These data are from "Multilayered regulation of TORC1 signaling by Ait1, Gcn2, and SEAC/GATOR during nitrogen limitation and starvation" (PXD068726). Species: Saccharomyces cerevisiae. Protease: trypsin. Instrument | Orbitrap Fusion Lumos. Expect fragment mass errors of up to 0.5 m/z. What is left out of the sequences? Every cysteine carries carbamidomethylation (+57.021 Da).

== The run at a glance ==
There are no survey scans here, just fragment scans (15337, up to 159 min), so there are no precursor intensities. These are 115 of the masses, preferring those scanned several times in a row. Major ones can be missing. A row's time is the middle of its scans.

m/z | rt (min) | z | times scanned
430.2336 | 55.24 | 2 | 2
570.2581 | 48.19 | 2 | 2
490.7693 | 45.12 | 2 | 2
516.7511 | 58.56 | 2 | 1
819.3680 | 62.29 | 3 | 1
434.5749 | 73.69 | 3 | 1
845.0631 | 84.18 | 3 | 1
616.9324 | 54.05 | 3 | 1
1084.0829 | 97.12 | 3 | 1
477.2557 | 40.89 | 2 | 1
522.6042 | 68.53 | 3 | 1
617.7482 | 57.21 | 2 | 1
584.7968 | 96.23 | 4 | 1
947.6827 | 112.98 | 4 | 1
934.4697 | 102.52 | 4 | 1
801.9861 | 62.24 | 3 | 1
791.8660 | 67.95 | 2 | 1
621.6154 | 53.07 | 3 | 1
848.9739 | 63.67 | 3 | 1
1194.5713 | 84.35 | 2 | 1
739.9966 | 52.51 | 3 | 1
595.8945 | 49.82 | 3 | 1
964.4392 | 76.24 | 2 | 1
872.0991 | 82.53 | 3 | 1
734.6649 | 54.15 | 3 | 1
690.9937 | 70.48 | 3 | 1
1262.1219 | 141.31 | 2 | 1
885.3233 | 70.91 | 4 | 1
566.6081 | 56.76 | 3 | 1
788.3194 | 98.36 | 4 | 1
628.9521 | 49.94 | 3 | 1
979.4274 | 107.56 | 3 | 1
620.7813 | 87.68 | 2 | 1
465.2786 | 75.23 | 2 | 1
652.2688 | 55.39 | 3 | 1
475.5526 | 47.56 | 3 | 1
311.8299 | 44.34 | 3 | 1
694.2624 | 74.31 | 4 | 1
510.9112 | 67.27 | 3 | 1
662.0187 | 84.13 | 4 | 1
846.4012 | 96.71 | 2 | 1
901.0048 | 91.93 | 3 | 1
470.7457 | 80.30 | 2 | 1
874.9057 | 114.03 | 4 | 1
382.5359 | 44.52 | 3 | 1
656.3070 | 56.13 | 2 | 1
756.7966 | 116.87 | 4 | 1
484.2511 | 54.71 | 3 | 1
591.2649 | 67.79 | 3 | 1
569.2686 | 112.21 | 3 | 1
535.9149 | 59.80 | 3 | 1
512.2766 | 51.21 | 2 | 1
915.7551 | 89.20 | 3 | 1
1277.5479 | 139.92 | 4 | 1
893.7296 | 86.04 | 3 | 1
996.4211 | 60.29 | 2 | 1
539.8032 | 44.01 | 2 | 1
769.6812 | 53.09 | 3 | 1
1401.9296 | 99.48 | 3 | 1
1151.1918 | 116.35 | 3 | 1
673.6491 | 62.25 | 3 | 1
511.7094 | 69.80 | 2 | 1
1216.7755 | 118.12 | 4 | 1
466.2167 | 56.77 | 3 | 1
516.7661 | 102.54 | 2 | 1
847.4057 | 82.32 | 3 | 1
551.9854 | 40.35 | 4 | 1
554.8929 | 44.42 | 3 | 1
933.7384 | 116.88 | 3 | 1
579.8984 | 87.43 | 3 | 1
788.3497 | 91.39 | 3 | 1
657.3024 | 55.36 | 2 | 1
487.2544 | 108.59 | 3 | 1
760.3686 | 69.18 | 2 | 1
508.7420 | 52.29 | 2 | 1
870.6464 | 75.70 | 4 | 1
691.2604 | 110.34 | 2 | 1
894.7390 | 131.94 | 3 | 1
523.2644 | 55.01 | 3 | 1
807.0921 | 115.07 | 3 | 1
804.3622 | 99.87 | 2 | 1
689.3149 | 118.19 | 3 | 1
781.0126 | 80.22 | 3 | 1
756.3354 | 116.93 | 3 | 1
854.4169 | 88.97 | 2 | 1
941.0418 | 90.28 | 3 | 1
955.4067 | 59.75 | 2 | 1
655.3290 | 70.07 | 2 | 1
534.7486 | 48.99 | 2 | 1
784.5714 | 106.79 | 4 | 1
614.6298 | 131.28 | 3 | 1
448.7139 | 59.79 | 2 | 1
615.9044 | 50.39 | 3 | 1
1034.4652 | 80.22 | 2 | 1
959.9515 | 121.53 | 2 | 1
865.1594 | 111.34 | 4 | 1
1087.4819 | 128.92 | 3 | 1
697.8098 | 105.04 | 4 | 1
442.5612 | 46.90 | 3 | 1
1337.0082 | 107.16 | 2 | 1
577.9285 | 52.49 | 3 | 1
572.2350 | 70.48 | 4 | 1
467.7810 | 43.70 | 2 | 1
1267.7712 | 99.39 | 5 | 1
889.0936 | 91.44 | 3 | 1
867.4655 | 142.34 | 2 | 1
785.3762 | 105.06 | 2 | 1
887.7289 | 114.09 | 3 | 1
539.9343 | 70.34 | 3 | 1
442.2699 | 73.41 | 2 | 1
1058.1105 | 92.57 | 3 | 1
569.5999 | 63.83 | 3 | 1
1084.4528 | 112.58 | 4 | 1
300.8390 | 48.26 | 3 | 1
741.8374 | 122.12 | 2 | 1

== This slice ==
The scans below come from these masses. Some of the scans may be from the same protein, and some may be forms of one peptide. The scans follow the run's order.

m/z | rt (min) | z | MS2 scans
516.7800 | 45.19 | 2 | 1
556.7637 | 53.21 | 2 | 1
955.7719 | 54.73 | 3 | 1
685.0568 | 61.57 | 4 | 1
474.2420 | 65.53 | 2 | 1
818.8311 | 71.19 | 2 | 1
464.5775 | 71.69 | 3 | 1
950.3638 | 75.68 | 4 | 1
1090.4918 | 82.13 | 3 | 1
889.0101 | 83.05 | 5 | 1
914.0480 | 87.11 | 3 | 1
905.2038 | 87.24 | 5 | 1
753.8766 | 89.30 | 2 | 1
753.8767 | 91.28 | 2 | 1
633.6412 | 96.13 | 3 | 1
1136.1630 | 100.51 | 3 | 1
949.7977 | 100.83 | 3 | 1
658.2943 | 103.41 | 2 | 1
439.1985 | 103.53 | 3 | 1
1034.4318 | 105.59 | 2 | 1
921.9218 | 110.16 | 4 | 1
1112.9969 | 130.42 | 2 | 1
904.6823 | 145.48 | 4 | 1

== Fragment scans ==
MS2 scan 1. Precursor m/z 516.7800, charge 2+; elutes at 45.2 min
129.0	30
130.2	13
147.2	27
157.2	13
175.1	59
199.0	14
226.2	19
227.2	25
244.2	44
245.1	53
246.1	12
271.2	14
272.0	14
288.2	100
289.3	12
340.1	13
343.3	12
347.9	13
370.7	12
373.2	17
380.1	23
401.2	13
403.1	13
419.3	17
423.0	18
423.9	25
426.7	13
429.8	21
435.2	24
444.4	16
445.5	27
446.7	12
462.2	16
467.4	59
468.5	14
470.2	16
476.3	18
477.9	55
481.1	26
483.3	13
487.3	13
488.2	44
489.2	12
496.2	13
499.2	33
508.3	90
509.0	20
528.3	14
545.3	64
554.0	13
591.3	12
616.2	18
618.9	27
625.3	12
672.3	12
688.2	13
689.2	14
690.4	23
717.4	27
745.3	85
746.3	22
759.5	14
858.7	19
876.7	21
Annotation: a1 = 129.0; y1 = 175.1; b2-H2O = 226.2; b2 = 244.2; y4 2+ = 245.1; y2 = 288.2; b3 = 343.3; y4-H2O = 470.2; y4 = 488.2; y4 isotope = 489.2; b5 = 545.3; b6 = 616.2; y6-H2O = 672.3; y6 = 690.4; b7 = 745.3; b7 isotope = 746.3
Best candidate: RSVSDAELR - 0.99
Protein: Cell division control protein 48 (CDC48, P25694)

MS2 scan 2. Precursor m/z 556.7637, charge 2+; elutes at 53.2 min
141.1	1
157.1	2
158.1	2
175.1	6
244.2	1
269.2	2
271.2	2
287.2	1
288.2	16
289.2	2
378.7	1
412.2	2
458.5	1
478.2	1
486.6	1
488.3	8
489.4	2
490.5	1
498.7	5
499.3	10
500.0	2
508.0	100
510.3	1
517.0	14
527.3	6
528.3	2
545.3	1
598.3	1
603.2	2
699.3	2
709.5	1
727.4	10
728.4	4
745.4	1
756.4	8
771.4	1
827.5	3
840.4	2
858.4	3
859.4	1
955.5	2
Compared with scan 1, this peptide measures about 79.97 Da heavier. Shared peaks include that scan's y1, y2 and y4.
Annotation: y1 = 175.1; y2 = 288.2; b4-H3PO4 = 412.2; y4 = 488.3; y4 isotope = 489.4; parent-H3PO4 2+ = 508.0; b5-H3PO4 = 527.3; b5-H3PO4 isotope = 528.3; b6-H3PO4 = 598.3; b7-H3PO4 = 727.4; b7-H3PO4 isotope = 728.4; y7-H3PO4 = 771.4; b8-H3PO4 = 840.4; y8-H3PO4 = 858.4; y8-H3PO4 isotope = 859.4
Best candidate: RSVS[Phospho]DAELR - 0.95
Protein: Cell division control protein 48 (CDC48, P25694)

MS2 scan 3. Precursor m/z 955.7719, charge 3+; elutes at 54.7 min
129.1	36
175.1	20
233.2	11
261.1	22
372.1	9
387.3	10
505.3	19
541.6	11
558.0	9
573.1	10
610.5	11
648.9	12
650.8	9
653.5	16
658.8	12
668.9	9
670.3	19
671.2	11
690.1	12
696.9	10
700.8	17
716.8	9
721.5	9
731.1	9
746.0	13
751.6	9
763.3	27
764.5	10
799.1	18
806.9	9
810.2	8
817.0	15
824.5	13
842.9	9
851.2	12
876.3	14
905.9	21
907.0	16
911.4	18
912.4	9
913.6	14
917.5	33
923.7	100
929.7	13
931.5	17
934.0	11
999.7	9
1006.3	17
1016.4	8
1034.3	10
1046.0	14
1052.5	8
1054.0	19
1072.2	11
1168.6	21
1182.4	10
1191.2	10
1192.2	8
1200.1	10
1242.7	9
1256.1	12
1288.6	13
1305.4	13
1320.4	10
Annotation: y1 = 175.1; b3 = 387.3; y9 2+ = 558.0; y15-H3PO4 2+ = 799.1; b16 2+ = 876.3; y17 2+ = 934.0; y9-H3PO4 = 1016.4; b9-H2O = 1052.5; y10-NH3 = 1168.6; y22-H3PO4 2+ = 1191.2; b11 = 1242.7; b23 2+ = 1288.6
Best candidate: KEEQQNNQATAGEHDASITRS[Phospho]SLDR - 0.35 or KEEQQNNQATAGEHDASITRSS[Phospho]LDR - 0.30 or KEEQQNNQATAGEHDASIT[Phospho]RSSLDR - 0.20 or KEEQQNNQATAGEHDAS[Phospho]ITRSSLDR - 0.15
Localization is not certain.
Protein: Serine/threonine-protein kinase YPK1 (YPK1, P12688)

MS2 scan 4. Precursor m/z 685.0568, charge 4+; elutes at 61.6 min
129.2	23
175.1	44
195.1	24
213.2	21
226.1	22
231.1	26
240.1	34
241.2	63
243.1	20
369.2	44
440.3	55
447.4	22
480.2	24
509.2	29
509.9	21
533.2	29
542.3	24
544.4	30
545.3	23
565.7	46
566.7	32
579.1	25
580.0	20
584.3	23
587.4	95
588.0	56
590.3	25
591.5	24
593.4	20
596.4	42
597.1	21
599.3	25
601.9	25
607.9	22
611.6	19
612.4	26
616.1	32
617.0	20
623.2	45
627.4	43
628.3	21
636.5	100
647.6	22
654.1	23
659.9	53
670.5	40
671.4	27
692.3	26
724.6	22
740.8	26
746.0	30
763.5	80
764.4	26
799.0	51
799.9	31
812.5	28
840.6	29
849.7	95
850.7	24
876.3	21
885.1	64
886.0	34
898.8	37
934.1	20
Annotation: y1 = 175.1; a2 = 231.1; y15 3+ = 565.7; y10 2+ or y16-H2O 3+ = 593.4; y17 3+ = 623.2; y12-H3PO4 2+ = 670.5; y14-H3PO4 2+ = 763.5; y15-H3PO4 2+ = 799.0; y14 2+ or b15 2+ = 812.5; y17-H3PO4 2+ = 885.1; y16 2+ = 898.8; y17 2+ = 934.1
Best candidate: EEQQNNQATAGEHDAS[Phospho]ITRSSLDR - 0.45 or EEQQNNQATAGEHDASITRSS[Phospho]LDR - 0.15 or EEQQNNQATAGEHDASITRS[Phospho]SLDR - 0.15 or EEQQNNQATAGEHDASIT[Phospho]RSSLDR - 0.10
Localization is not certain.
Protein: Serine/threonine-protein kinase YPK1 (YPK1, P12688)

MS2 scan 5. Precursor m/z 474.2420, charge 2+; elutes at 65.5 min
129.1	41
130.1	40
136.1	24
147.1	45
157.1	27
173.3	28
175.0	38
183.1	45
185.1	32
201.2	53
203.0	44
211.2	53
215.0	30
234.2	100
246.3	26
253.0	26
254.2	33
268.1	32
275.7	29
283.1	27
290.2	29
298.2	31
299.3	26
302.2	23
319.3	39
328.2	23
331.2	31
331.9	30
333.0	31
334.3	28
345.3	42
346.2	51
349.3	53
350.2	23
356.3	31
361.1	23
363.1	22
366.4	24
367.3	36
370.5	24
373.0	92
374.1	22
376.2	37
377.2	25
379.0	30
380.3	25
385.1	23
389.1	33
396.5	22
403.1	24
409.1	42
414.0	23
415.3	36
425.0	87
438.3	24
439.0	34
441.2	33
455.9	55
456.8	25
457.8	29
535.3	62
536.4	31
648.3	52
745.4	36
Annotation: y1-H2O = 129.1; y1 = 147.1; a2 = 175.0; b2-H2O = 185.1; b2 = 203.0; y2 = 234.2; y5 2+ = 268.1; y3 = 349.3; y5 = 535.3; y6 = 648.3; y7 = 745.4
Best candidate: DSPLSVDSK - 0.80
Protein: Dolichyl-phosphate-mannose--protein mannosyltransferase 4 (PMT4, P46971), if the peptide is right

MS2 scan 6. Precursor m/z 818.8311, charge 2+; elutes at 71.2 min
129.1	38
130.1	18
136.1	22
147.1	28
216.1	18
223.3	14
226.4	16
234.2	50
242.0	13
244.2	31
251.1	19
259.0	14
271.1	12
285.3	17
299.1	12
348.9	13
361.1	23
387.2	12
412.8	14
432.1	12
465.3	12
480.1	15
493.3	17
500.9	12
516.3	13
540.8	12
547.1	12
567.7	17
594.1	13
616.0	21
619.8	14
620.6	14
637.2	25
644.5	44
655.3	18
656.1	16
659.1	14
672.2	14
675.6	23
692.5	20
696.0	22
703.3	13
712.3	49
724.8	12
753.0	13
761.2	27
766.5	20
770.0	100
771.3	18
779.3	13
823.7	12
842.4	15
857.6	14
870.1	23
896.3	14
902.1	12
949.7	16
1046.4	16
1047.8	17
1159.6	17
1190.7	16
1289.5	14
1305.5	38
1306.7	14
Annotation: y1-H2O = 129.1; y1 = 147.1; y2-H2O = 216.1; y2 = 234.2; b3-H3PO4 = 299.1; y5 = 493.3; b6-H3PO4 = 659.1; a5 = 672.2; y14-H3PO4 2+ = 712.3; parent-H3PO4 2+ = 770.0; b10-H3PO4 = 1046.4; b13-H3PO4 = 1305.5; b13-H3PO4 isotope = 1306.7
Best candidate: DNS[Phospho]FRGGSGWGSDSK - 0.80 or DNSFRGGS[Phospho]GWGSDSK - 0.20
Localization is not certain.
Protein: ATP-dependent RNA helicase DED1 (DED1, P06634)

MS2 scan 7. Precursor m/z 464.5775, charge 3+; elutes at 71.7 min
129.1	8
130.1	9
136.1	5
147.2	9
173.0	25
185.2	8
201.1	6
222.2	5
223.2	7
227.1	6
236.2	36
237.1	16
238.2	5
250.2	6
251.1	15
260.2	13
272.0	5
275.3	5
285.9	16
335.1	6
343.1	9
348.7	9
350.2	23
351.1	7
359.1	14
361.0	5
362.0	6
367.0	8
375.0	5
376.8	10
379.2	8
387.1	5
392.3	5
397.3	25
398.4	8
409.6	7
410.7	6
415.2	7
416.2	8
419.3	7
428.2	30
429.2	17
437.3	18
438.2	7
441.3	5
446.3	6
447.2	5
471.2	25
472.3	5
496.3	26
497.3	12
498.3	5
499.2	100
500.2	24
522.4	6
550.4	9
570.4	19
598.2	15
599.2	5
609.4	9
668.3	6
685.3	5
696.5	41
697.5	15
Annotation: a1 or y1-H2O = 129.1; y1-NH3 = 130.1; y1 = 147.2; b5-H3PO4 2+ = 250.2; y2 = 260.2; b7-H3PO4 2+ = 343.1; y6 2+ or b6 2+ = 348.7; b3 = 359.1; y3-H2O = 379.2; b7 2+ = 392.3; y3 = 397.3; b4-H3PO4 = 428.2; y4 = 496.3; y4 isotope = 497.3; b5-H3PO4 = 499.2; b5-H3PO4 isotope = 500.2; y5 = 609.4; b7-H3PO4 = 685.3; y6 = 696.5; y6 isotope = 697.5
Best candidate: RSDS[Phospho]AVSIVHLK - 0.85 or RS[Phospho]DSAVSIVHLK - 0.05
Localization is not certain.
Protein: Glycerol-3-phosphate dehydrogenase [NAD(+)] 2, mitochondrial (GPD2, P41911)

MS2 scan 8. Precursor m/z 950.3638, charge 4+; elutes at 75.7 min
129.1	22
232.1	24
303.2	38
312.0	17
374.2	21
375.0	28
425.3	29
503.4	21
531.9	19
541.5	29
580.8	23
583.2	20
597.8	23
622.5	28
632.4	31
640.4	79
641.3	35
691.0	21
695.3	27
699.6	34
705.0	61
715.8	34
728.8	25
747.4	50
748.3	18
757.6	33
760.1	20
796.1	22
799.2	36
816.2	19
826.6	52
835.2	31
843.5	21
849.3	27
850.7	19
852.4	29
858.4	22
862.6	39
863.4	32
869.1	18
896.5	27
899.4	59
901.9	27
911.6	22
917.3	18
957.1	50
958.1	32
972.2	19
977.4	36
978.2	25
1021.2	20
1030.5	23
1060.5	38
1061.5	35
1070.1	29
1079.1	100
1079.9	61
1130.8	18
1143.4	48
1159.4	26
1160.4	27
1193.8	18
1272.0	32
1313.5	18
Annotation: a1 = 129.1; y2 = 232.1; y3 = 303.2; y4 or y7 2+ = 374.2; b6 2+ = 425.3; y5 = 503.4; y6 = 632.4; b10 2+ = 640.4; b11 2+ = 705.0; y7 = 747.4; y7 isotope = 748.3; y13 2+ = 757.6; b13 2+ = 835.2; b6 = 849.3; y8 = 862.6; b14 2+ = 899.4; b15 2+ = 957.1; y9 = 977.4; y9 isotope = 978.2; y10-H3PO4 = 1060.5; b17-H2O 2+ = 1070.1; b17 2+ = 1079.1; y19 2+ = 1130.8; b18 2+ = 1143.4; y11-H3PO4 = 1159.4; b20 2+ = 1272.0
Best candidate: RYREEDEEGDEMEEDEDEQQVT[Phospho]DDDEEAAGR - 0.99
Protein: Transcription initiation factor TFIID subunit 13 (TAF13, P11747)

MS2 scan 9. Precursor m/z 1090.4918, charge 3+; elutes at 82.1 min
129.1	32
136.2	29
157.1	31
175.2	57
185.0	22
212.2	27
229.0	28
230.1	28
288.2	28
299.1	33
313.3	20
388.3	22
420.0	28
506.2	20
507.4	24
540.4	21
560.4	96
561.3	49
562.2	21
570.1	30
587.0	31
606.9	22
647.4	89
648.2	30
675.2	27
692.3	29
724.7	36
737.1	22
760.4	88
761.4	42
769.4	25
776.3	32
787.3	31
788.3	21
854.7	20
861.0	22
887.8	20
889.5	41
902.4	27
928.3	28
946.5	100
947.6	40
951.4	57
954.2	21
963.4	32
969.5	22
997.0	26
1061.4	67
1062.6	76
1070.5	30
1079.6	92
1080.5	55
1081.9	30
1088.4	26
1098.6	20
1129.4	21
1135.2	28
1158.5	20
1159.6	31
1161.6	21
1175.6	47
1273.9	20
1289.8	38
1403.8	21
Annotation: immonium Y = 136.2; y1-H2O = 157.1; y1 = 175.2; y2 = 288.2; b7 2+ = 420.0; b9 2+ = 540.4; y5 = 560.4; y6 = 647.4; y7 = 760.4; y7 isotope = 761.4; y8 = 889.5; y9 = 946.5; y9 isotope = 947.6; b8 = 951.4; y10 = 1061.4; b9 = 1079.6; b9 isotope = 1080.5; b10-H2O or y11-NH3 = 1158.5; y11 = 1175.6; y12 = 1289.8; y13 or y26-H2O 2+ = 1403.8
Best candidate: KMGEYNDLQPSSSSNNNNNNDGELSGTNLR - 0.99
Protein: ARS-binding factor 1 (ABF1, P14164)

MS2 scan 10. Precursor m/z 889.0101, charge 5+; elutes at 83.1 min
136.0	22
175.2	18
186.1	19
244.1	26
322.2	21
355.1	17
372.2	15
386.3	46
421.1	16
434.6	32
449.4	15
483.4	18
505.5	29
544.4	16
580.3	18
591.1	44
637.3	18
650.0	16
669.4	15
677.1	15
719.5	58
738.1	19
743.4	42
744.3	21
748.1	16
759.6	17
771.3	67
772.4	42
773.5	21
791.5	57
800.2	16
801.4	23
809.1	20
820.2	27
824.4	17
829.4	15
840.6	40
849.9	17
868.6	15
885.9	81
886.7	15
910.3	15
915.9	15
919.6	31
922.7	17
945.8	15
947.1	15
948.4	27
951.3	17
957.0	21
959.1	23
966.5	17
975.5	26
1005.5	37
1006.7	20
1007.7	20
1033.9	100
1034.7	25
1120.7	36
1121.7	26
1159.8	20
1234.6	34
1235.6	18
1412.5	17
Annotation: immonium Y = 136.0; y1 = 175.2; y2 = 322.2; b6 2+ = 386.3; a3 = 421.1; b7 2+ = 434.6; b8 2+ = 483.4; y5 = 719.5; b6 = 771.3; b6 isotope = 772.4; b21 3+ = 791.5; y6 = 820.2; b7 = 868.6; y7 = 948.4; y8 = 1005.5; y9 = 1120.7; y9 isotope = 1121.7; y10 = 1234.6; y10 isotope = 1235.6
Best candidate: YERPPQPPPAYDPNHRPPSSSENS[Phospho]AAANVNDGQTPYHFR - 0.35 or YERPPQPPPAYDPNHRPPSSS[Phospho]ENSAAANVNDGQTPYHFR - 0.20 or YERPPQPPPAYDPNHRPPS[Phospho]SSENSAAANVNDGQTPYHFR - 0.15 or YERPPQPPPAYDPNHRPPSS[Phospho]SENSAAANVNDGQTPYHFR - 0.15
Localization is not certain.
Protein: Protein PNS1 (PNS1, Q12412)

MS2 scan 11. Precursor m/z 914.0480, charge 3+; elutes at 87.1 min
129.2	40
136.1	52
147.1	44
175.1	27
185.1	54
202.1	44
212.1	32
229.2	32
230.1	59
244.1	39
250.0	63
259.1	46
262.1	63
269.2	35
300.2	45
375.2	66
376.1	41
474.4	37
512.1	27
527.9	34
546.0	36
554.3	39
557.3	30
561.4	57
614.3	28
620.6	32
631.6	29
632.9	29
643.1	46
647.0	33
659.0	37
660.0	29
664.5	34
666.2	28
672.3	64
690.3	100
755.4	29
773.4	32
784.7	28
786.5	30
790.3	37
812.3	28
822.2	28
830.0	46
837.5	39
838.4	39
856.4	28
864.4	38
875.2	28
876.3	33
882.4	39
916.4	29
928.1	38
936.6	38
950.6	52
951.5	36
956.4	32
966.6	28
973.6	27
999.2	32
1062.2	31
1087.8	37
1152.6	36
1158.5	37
Annotation: y1 = 147.1; a2 = 202.1; b2-H2O = 212.1; b2 = 230.1; y2 = 262.1; y3 = 375.2; y4 = 474.4; y5 = 561.4; y6 = 690.3; y7 = 837.5; y8 = 950.6; y8 isotope = 951.5
Best candidate: NDSNDDNNGNNNNDASNLM[Oxidation]ESVLDK via the M+1 peak - 0.85
Protein: ARS-binding factor 1 (ABF1, P14164)

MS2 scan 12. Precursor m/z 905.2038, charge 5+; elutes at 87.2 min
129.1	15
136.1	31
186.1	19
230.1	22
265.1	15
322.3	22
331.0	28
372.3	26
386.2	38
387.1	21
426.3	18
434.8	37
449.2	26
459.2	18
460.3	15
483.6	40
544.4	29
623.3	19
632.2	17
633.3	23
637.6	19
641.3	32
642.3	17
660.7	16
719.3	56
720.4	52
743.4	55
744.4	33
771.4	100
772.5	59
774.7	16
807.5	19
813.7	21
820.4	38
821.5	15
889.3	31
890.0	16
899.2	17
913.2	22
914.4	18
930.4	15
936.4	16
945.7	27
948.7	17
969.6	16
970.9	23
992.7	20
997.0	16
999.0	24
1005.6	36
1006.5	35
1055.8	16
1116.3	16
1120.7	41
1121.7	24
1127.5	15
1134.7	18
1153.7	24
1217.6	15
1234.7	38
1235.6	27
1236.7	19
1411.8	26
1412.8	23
Annotation: immonium Y = 136.1; a2 = 265.1; y2 = 322.3; b6 2+ = 386.2; b7 2+ = 434.8; b3 = 449.2; y3 = 459.2; b8 2+ = 483.6; y5 = 719.3; b6 = 771.4; b6 isotope = 772.5; y6 = 820.4; y6 isotope = 821.5; y8 = 1005.6; b18 2+ = 1055.8; y9 = 1120.7; y9 isotope = 1121.7; b30 3+ = 1134.7; y10 = 1234.7; y10 isotope = 1235.6; b12 = 1411.8; b12 isotope = 1412.8
Best candidate: YERPPQPPPAYDPNHRPPS[Phospho]SSENS[Phospho]AAANVNDGQTPYHFR via the M+1 peak - 0.20 or YERPPQPPPAYDPNHRPPSSS[Phospho]ENS[Phospho]AAANVNDGQTPYHFR via the M+1 peak - 0.20 or YERPPQPPPAYDPNHRPPSS[Phospho]SENS[Phospho]AAANVNDGQTPYHFR via the M+1 peak - 0.15 or YERPPQPPPAYDPNHRPPS[Phospho]SS[Phospho]ENSAAANVNDGQTPYHFR via the M+1 peak - 0.10
Localization is not certain.
Protein: Protein PNS1 (PNS1, Q12412), if the peptide is right

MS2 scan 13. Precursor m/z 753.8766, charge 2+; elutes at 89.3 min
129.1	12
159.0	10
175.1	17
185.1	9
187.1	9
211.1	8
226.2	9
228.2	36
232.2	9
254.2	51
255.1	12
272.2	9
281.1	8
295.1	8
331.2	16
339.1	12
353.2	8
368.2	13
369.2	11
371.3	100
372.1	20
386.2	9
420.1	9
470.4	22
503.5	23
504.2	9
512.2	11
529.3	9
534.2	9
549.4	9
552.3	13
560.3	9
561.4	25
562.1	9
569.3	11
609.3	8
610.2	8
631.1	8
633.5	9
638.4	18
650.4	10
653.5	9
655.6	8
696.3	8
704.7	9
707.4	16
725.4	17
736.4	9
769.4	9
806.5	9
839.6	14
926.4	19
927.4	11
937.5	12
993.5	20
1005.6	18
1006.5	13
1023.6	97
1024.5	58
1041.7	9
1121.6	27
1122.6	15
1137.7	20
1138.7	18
Annotation: b2 = 159.0; y1 = 175.1; b3-H2O = 254.2; b3 = 272.2; y3-H2O = 353.2; b4-H2O = 368.2; y3 = 371.3; y3 isotope = 372.1; b4 = 386.2; y4 = 470.4; b6-H2O or y10-H2O 2+ = 552.3; y10 2+ = 561.4; y5 = 569.3; y6-H3PO4 = 638.4; y7-H3PO4 = 725.4; y6 = 736.4; y8-H3PO4 = 839.6; y8 = 937.5; y10-H3PO4 = 1023.6; y9 = 1024.5; y10 = 1121.6; y10 isotope = 1122.6; y11-H3PO4 = 1137.7; y11-H3PO4 isotope = 1138.7
Best candidate: GTINPSNSS[Phospho]VVPVR - 0.80 or GTINPSNS[Phospho]SVVPVR - 0.15
Localization is not certain.
Protein: Serine/threonine-protein kinase YPK1 (YPK1, P12688)

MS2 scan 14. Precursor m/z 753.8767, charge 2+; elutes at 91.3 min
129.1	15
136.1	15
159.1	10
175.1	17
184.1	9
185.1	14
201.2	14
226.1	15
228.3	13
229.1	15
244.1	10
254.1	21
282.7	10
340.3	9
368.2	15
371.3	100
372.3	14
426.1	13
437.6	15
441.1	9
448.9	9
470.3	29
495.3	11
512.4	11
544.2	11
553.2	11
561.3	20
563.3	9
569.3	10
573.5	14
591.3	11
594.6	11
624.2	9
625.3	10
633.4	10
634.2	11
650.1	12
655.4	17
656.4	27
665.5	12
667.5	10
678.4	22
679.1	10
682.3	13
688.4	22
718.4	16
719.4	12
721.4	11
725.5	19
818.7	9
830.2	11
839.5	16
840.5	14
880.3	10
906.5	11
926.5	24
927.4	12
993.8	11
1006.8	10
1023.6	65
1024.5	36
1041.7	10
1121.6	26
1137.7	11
Annotation: b2 = 159.1; y1 = 175.1; b3-H2O = 254.1; b4-H2O = 368.2; y3 = 371.3; y3 isotope = 372.3; y4 = 470.3; b6-NH3 = 553.2; y10 2+ = 561.3; y5 or y11-H3PO4 2+ = 569.3; y6 = 656.4; y7-H3PO4 = 725.5; y8-H3PO4 = 839.5; y9-H3PO4 = 926.5; y9-H3PO4 isotope = 927.4; y10-H3PO4 = 1023.6; y9 = 1024.5; y10 = 1121.6; y11-H3PO4 = 1137.7
Best candidate: GTINPSNS[Phospho]SVVPVR - 0.75 or GTINPSNSS[Phospho]VVPVR - 0.15 or GTINPS[Phospho]NSSVVPVR - 0.05
Localization is not certain.
Protein: Serine/threonine-protein kinase YPK1 (YPK1, P12688)

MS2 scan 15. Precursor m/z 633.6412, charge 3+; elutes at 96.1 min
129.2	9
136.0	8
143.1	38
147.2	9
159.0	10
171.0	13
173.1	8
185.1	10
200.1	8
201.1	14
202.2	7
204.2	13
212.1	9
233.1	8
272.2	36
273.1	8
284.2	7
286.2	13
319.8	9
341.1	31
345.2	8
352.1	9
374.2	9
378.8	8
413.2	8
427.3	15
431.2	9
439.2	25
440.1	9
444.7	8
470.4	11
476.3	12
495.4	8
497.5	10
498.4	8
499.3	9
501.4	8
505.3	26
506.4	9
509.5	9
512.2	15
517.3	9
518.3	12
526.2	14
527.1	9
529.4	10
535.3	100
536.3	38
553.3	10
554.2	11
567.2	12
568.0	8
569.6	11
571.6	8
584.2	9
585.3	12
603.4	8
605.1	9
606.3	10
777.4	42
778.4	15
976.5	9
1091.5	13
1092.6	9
Annotation: a2 = 143.1; y1 = 147.2; b2 = 171.0; b4 2+ = 200.1; b3 = 286.2; y6 2+ = 341.1; y4-NH3 or b8-H3PO4 2+ = 413.2; y5 = 567.2; y7 = 777.4; y7 isotope = 778.4; y9 = 976.5; y10 = 1091.5; y10 isotope = 1092.6
Best candidate: AVDIDT[Phospho]IDAQPLHEGPK - 0.90
Protein: Vacuolar basic amino acid transporter 4 (VBA4, Q04602)

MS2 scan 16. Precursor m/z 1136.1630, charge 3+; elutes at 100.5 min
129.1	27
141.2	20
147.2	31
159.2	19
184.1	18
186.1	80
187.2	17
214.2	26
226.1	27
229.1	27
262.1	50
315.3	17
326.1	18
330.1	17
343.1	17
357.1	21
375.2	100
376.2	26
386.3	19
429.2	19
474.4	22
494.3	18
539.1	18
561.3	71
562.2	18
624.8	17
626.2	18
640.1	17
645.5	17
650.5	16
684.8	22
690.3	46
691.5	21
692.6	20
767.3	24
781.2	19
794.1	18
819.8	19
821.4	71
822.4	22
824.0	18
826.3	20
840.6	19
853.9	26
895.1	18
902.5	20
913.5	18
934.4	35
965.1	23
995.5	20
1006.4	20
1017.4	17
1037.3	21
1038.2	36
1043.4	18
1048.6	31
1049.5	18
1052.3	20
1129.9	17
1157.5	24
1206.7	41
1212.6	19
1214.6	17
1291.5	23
Annotation: y1-H2O = 129.1; y1 = 147.2; a2 = 186.1; b2 = 214.2; y2 = 262.1; y3 = 375.2; y3 isotope = 376.2; y4 = 474.4; y5 = 561.3; y5 isotope = 562.2; y6 = 690.3; y7 = 821.4; y7 isotope = 822.4; b8 = 913.5; y8 = 934.4; b19 2+ = 1043.4; y9 = 1048.6; y9 isotope = 1049.5; y11 = 1206.7
Best candidate: NVNNNKNDSNDDNNGNNNNDASNLMESVLDK - 0.90
Protein: ARS-binding factor 1 (ABF1, P14164)

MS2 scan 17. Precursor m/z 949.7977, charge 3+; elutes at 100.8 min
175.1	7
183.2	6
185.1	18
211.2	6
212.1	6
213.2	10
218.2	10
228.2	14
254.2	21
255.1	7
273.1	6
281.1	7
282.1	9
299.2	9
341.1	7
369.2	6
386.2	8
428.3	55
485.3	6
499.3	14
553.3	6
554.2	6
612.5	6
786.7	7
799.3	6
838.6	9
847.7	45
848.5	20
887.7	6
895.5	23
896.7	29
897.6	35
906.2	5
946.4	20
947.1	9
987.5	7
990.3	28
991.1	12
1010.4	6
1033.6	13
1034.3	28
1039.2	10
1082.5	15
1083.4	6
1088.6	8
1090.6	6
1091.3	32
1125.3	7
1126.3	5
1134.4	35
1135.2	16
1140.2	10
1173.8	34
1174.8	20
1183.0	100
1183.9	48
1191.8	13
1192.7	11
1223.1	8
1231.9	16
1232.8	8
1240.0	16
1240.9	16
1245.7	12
Annotation: y1 = 175.1; b3-H2O = 254.2; y5 2+ = 282.1; b4 = 386.2; b6-NH3 = 553.3; y15 2+ or y16-H3PO4 2+ = 847.7; y9 = 895.5; y16 2+ = 896.7; y17 2+ or y18-H3PO4 2+ = 946.4; y19-H3PO4 2+ = 990.3; y10 = 1010.4; y20-H3PO4 2+ = 1033.6; y19 2+ = 1039.2; y20 2+ = 1082.5; y22-H3PO4 2+ or b22-H2O 2+ = 1134.4; y22 2+ = 1183.0; y23 2+ = 1231.9; y24-H3PO4 2+ = 1240.0
Best candidate: GTINPSNSSVVPVRVS[Phospho]YDASSSTSTVR - 0.80 or GTINPSNSS[Phospho]VVPVRVSYDASSSTSTVR - 0.05
Localization is not certain.
Protein: Serine/threonine-protein kinase YPK1 (YPK1, P12688)

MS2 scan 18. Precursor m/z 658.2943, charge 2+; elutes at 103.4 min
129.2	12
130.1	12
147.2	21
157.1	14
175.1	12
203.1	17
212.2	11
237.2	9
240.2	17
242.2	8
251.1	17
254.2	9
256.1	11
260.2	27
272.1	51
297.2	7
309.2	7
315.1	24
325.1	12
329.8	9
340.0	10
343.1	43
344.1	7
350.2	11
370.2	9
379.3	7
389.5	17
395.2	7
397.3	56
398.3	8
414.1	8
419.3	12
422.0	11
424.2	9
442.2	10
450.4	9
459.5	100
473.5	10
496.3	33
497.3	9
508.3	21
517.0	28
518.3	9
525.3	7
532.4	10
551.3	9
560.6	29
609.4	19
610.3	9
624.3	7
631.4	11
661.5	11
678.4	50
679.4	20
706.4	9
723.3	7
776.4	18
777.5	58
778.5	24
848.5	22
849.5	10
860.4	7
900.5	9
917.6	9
Against scan 7, the neutral mass is about 76.14 Da lighter. The peaks in common include scan 7's y1, y2, y3, y4 and y5.
Annotation: y1-H2O = 129.2; y1-NH3 = 130.1; y1 = 147.2; a2 = 175.1; b2 = 203.1; y2-H2O = 242.2; y2 = 260.2; b3-H3PO4 = 272.1; b4-H3PO4 = 343.1; b3 = 370.2; y3-H2O = 379.3; y3 = 397.3; y3 isotope = 398.3; b5-H3PO4 = 442.2; y4 = 496.3; y4 isotope = 497.3; y5 = 609.4; y5 isotope = 610.3; y6-H3PO4 = 678.4; y6-H3PO4 isotope = 679.4; y6 = 776.4; y7-H3PO4 = 777.5; y7-H3PO4 isotope = 778.5; y8-H3PO4 = 848.5; y8-H3PO4 isotope = 849.5
Best candidate: SDS[Phospho]AVS[Phospho]IVHLK - 0.98
Protein: Glycerol-3-phosphate dehydrogenase [NAD(+)] 2, mitochondrial (GPD2, P41911)

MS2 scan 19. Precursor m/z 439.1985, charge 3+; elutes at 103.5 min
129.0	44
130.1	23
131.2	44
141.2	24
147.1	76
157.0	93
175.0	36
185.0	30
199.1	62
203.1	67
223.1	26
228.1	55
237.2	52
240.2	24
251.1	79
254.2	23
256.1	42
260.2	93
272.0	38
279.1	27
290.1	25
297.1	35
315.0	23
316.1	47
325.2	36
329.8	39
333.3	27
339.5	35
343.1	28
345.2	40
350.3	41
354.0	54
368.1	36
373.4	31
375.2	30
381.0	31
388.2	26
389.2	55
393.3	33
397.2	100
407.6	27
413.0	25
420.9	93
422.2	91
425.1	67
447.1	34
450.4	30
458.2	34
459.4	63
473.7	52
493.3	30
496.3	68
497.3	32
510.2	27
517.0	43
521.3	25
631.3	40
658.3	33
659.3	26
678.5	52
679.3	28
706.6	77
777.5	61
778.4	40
The same neutral mass as scan 18, at another charge and at about the same time. A modification may sit on another residue here, which would move the fragments between the two sites. Recurring here: scan 18's y1, y2, y3 and y4.
Annotation: y1 = 147.1; b2-H3PO4 = 185.0; y2 = 260.2; b4-H3PO4 = 343.1; b6 2+ = 354.0; y3 = 397.2; a4 = 413.0; y8 2+ = 473.7; y4 = 496.3
Best candidate: S[Phospho]DSAVS[Phospho]IVHLK - 0.70 or SDS[Phospho]AVS[Phospho]IVHLK - 0.20 or S[Phospho]DS[Phospho]AVSIVHLK - 0.05
Localization is not certain.
Protein: Glycerol-3-phosphate dehydrogenase [NAD(+)] 2, mitochondrial (GPD2, P41911)

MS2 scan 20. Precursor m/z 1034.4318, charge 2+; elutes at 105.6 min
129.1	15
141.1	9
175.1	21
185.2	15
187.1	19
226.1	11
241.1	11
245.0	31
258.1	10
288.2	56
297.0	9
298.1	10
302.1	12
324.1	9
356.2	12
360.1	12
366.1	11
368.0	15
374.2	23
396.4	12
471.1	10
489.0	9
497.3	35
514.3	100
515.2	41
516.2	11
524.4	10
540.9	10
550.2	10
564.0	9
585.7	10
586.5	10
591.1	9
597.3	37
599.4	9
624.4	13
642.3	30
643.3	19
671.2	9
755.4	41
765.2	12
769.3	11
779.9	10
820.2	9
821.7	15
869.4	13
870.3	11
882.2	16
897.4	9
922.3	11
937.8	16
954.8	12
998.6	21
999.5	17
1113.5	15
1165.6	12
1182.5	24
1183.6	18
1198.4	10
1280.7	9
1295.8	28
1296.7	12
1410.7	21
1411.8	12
Annotation: y1 = 175.1; b2 = 187.1; y2 = 288.2; b3 = 302.1; y4-NH3 = 497.3; y4 = 514.3; y4 isotope = 515.2; y5 = 642.3; y6 = 755.4; y7 = 869.4; y8 = 998.6; y8 isotope = 999.5; y9 = 1113.5; y10-H3PO4 = 1182.5; y10-H3PO4 isotope = 1183.6; y12-H3PO4 = 1410.7; y12-H3PO4 isotope = 1411.8
Best candidate: ADDEEDLS[Phospho]DENIQPELR - 0.99
Protein: ARS-binding factor 1 (ABF1, P14164)

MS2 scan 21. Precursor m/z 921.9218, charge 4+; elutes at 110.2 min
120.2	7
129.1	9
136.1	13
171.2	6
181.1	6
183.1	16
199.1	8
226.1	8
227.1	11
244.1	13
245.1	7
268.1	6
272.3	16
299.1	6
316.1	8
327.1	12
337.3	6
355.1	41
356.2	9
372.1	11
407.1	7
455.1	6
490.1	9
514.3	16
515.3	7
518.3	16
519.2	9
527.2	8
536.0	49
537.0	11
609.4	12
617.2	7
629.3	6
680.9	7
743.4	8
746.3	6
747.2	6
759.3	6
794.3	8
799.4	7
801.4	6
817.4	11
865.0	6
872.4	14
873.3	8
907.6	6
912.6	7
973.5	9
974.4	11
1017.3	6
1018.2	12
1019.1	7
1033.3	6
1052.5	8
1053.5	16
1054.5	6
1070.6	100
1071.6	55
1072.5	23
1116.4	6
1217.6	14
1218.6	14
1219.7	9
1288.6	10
Annotation: immonium F = 120.2; immonium Y = 136.1; b2-H2O = 226.1; b2-NH3 = 227.1; b2 = 244.1; y2 = 272.3; b3-NH3 = 355.1; b3-NH3 isotope = 356.2; b3 = 372.1; y4 = 514.3; y4 isotope = 515.3; y9 2+ = 536.0; y10 2+ = 609.4; y5 = 629.3; y6 = 743.4; b6-H2O = 794.3; y7 = 872.4; y7 isotope = 873.3; y16 2+ = 912.6; y8 = 973.5; y9 = 1070.6; y9 isotope = 1071.6; y10 = 1217.6; y11 = 1288.6
Best candidate: QDQYYNLNSKTS[Phospho]GAPIGSFDEAFPTENDNKPR via the M+1 peak - 0.25 or QDQYYNLNSKTSGAPIGS[Phospho]FDEAFPTENDNKPR via the M+1 peak - 0.25 or QDQYYNLNS[Phospho]KTSGAPIGSFDEAFPTENDNKPR via the M+1 peak - 0.20 or QDQYYNLNSKT[Phospho]SGAPIGSFDEAFPTENDNKPR via the M+1 peak - 0.15
Localization is not certain.
Protein: Protein PNS1 (PNS1, Q12412)

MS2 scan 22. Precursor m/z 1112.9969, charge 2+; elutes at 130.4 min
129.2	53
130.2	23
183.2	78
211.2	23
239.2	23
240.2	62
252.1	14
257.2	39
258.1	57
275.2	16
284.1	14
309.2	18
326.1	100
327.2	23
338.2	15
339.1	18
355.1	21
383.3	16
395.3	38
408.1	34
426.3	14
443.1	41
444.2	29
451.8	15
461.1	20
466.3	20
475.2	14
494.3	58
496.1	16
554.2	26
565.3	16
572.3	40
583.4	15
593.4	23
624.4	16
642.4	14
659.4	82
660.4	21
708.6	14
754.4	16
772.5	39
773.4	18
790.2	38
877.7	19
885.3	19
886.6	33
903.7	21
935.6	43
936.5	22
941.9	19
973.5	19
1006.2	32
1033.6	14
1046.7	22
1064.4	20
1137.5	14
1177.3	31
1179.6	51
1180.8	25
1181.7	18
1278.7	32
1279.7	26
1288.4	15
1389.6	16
Annotation: y1-H2O = 129.2; b2-H2O = 240.2; y2-H2O = 257.2; b2 = 258.1; y2 = 275.2; b3-NH3 = 338.2; b3 = 355.1; y4 = 461.1; b5-H2O = 565.3; b5 = 583.4; y6-H3PO4 = 659.4; y6-H3PO4 isotope = 660.4; y7-H3PO4 = 772.5; y7-H3PO4 isotope = 773.4; b15-H3PO4 2+ = 877.7; y8-H3PO4 or y16-H3PO4 2+ = 935.6; y8 = 1033.6; y10-H3PO4 = 1179.6; y10-H3PO4 isotope = 1180.8; y11-H3PO4 = 1278.7; y11-H3PO4 isotope = 1279.7
Best candidate: EKPIDS[Phospho]VVDEYLS[Phospho]ESVQK - 0.75 or EKPIDS[Phospho]VVDEYLSES[Phospho]VQK - 0.25
Localization is not certain.
Protein: Serine/threonine-protein kinase YPK1 (YPK1, P12688)

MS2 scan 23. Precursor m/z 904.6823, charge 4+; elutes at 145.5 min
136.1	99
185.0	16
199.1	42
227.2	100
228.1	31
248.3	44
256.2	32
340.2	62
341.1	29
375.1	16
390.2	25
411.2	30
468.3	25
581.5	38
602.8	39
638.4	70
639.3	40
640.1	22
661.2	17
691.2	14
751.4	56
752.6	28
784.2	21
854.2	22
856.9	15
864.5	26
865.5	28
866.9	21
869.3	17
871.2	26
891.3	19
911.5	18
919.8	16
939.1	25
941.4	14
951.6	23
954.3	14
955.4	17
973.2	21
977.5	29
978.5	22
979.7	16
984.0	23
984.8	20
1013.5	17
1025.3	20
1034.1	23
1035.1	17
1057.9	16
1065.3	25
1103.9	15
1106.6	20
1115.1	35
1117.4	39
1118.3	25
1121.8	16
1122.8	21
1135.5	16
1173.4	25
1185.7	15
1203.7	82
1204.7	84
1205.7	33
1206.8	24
Annotation: immonium Y = 136.1; y2 = 248.3; b3 = 375.1; y3 = 411.2; y4 = 468.3; y5 = 581.5; y6 = 638.4; y7 = 751.4; y8 = 864.5; b14 2+ = 869.3; b15 2+ = 919.8; y9 = 977.5; y9 isotope = 978.5; b17-H3PO4 2+ = 984.0; b18-H3PO4 2+ = 1065.3; y10 = 1106.6; y20 2+ = 1121.8; y11 = 1203.7
Best candidate: LNM[Oxidation]KDDDKT[Phospho]DTFCGTPEYLAPELLLGLGYTK via the M+1 peak - 0.35 or LNM[Oxidation]KDDDKTDTFCGT[Phospho]PEYLAPELLLGLGYTK via the M+1 peak - 0.35 or LNM[Oxidation]KDDDKTDT[Phospho]FCGTPEYLAPELLLGLGYTK via the M+1 peak - 0.30
Localization is not certain.
Protein: Serine/threonine-protein kinase YPK1 (YPK1, P12688)

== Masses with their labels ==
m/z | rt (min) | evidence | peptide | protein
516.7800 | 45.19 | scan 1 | RSVSDAELR | CDC48
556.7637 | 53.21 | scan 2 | RSVS[Phospho]DAELR | CDC48
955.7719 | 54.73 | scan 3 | KEEQQNNQATAGEHDASITRS[Phospho]SLDR (site uncertain) | YPK1
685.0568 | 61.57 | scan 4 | EEQQNNQATAGEHDAS[Phospho]ITRSSLDR (site uncertain) | YPK1
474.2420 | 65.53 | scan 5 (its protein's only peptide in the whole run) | DSPLSVDSK (uncertain) | PMT4, if the peptide is right (rests on one peptide)
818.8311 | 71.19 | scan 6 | DNS[Phospho]FRGGSGWGSDSK (site uncertain) | DED1
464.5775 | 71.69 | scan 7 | RSDS[Phospho]AVSIVHLK (site uncertain) | GPD2
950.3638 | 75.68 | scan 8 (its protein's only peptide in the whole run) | RYREEDEEGDEMEEDEDEQQVT[Phospho]DDDEEAAGR | TAF13 (rests on one peptide)
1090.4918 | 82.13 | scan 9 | KMGEYNDLQPSSSSNNNNNNDGELSGTNLR | ABF1
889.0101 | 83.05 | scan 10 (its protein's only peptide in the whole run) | YERPPQPPPAYDPNHRPPSSSENS[Phospho]AAANVNDGQTPYHFR (site uncertain) | PNS1 (rests on one peptide)
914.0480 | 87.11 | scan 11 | NDSNDDNNGNNNNDASNLM[Oxidation]ESVLDK via the M+1 peak | ABF1
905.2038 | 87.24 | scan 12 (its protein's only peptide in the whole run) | YERPPQPPPAYDPNHRPPS[Phospho]SSENS[Phospho]AAANVNDGQTPYHFR via the M+1 peak (only a guess) | PNS1, if the peptide is right (rests on one peptide)
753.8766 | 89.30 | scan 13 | GTINPSNSS[Phospho]VVPVR (site uncertain) | YPK1
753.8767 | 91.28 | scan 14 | GTINPSNS[Phospho]SVVPVR (site uncertain) | YPK1
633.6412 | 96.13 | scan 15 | AVDIDT[Phospho]IDAQPLHEGPK | VBA4
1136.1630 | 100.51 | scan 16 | NVNNNKNDSNDDNNGNNNNDASNLMESVLDK | ABF1
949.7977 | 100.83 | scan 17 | GTINPSNSSVVPVRVS[Phospho]YDASSSTSTVR (site uncertain) | YPK1
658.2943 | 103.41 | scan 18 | SDS[Phospho]AVS[Phospho]IVHLK | GPD2
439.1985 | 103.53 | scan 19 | S[Phospho]DSAVS[Phospho]IVHLK (site uncertain) | GPD2
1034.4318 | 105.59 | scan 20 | ADDEEDLS[Phospho]DENIQPELR | ABF1
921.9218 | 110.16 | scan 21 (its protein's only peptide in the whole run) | QDQYYNLNSKTS[Phospho]GAPIGSFDEAFPTENDNKPR via the M+1 peak (site uncertain) | PNS1 (rests on one peptide)
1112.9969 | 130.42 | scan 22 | EKPIDS[Phospho]VVDEYLS[Phospho]ESVQK (site uncertain) | YPK1
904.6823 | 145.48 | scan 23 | LNM[Oxidation]KDDDKT[Phospho]DTFCGTPEYLAPELLLGLGYTK via the M+1 peak (site uncertain) | YPK1

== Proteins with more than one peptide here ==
- Scans 3, 4, 13, 14, 17, 22 and 23: 6 peptides of Serine/threonine-protein kinase YPK1 (YPK1, P12688). These scans cover residues 30-54, 56-82, 494-524 and 639-656 of its 680 residues.
- Scans 7, 18 and 19: 2 peptides of Glycerol-3-phosphate dehydrogenase [NAD(+)] 2, mitochondrial (GPD2, P41911). These scans cover residues 69-80 of its 440 residues.
- Scans 9, 11, 16 and 20: 4 peptides of ARS-binding factor 1 (ABF1, P14164). These scans cover residues 435-464, 488-518 and 713-729 of its 731 residues.
- Scans 10 and 21: 2 peptides of Protein PNS1 (PNS1, Q12412). These scans cover residues 7-77 of its 539 residues. Scan 12 may belong here too.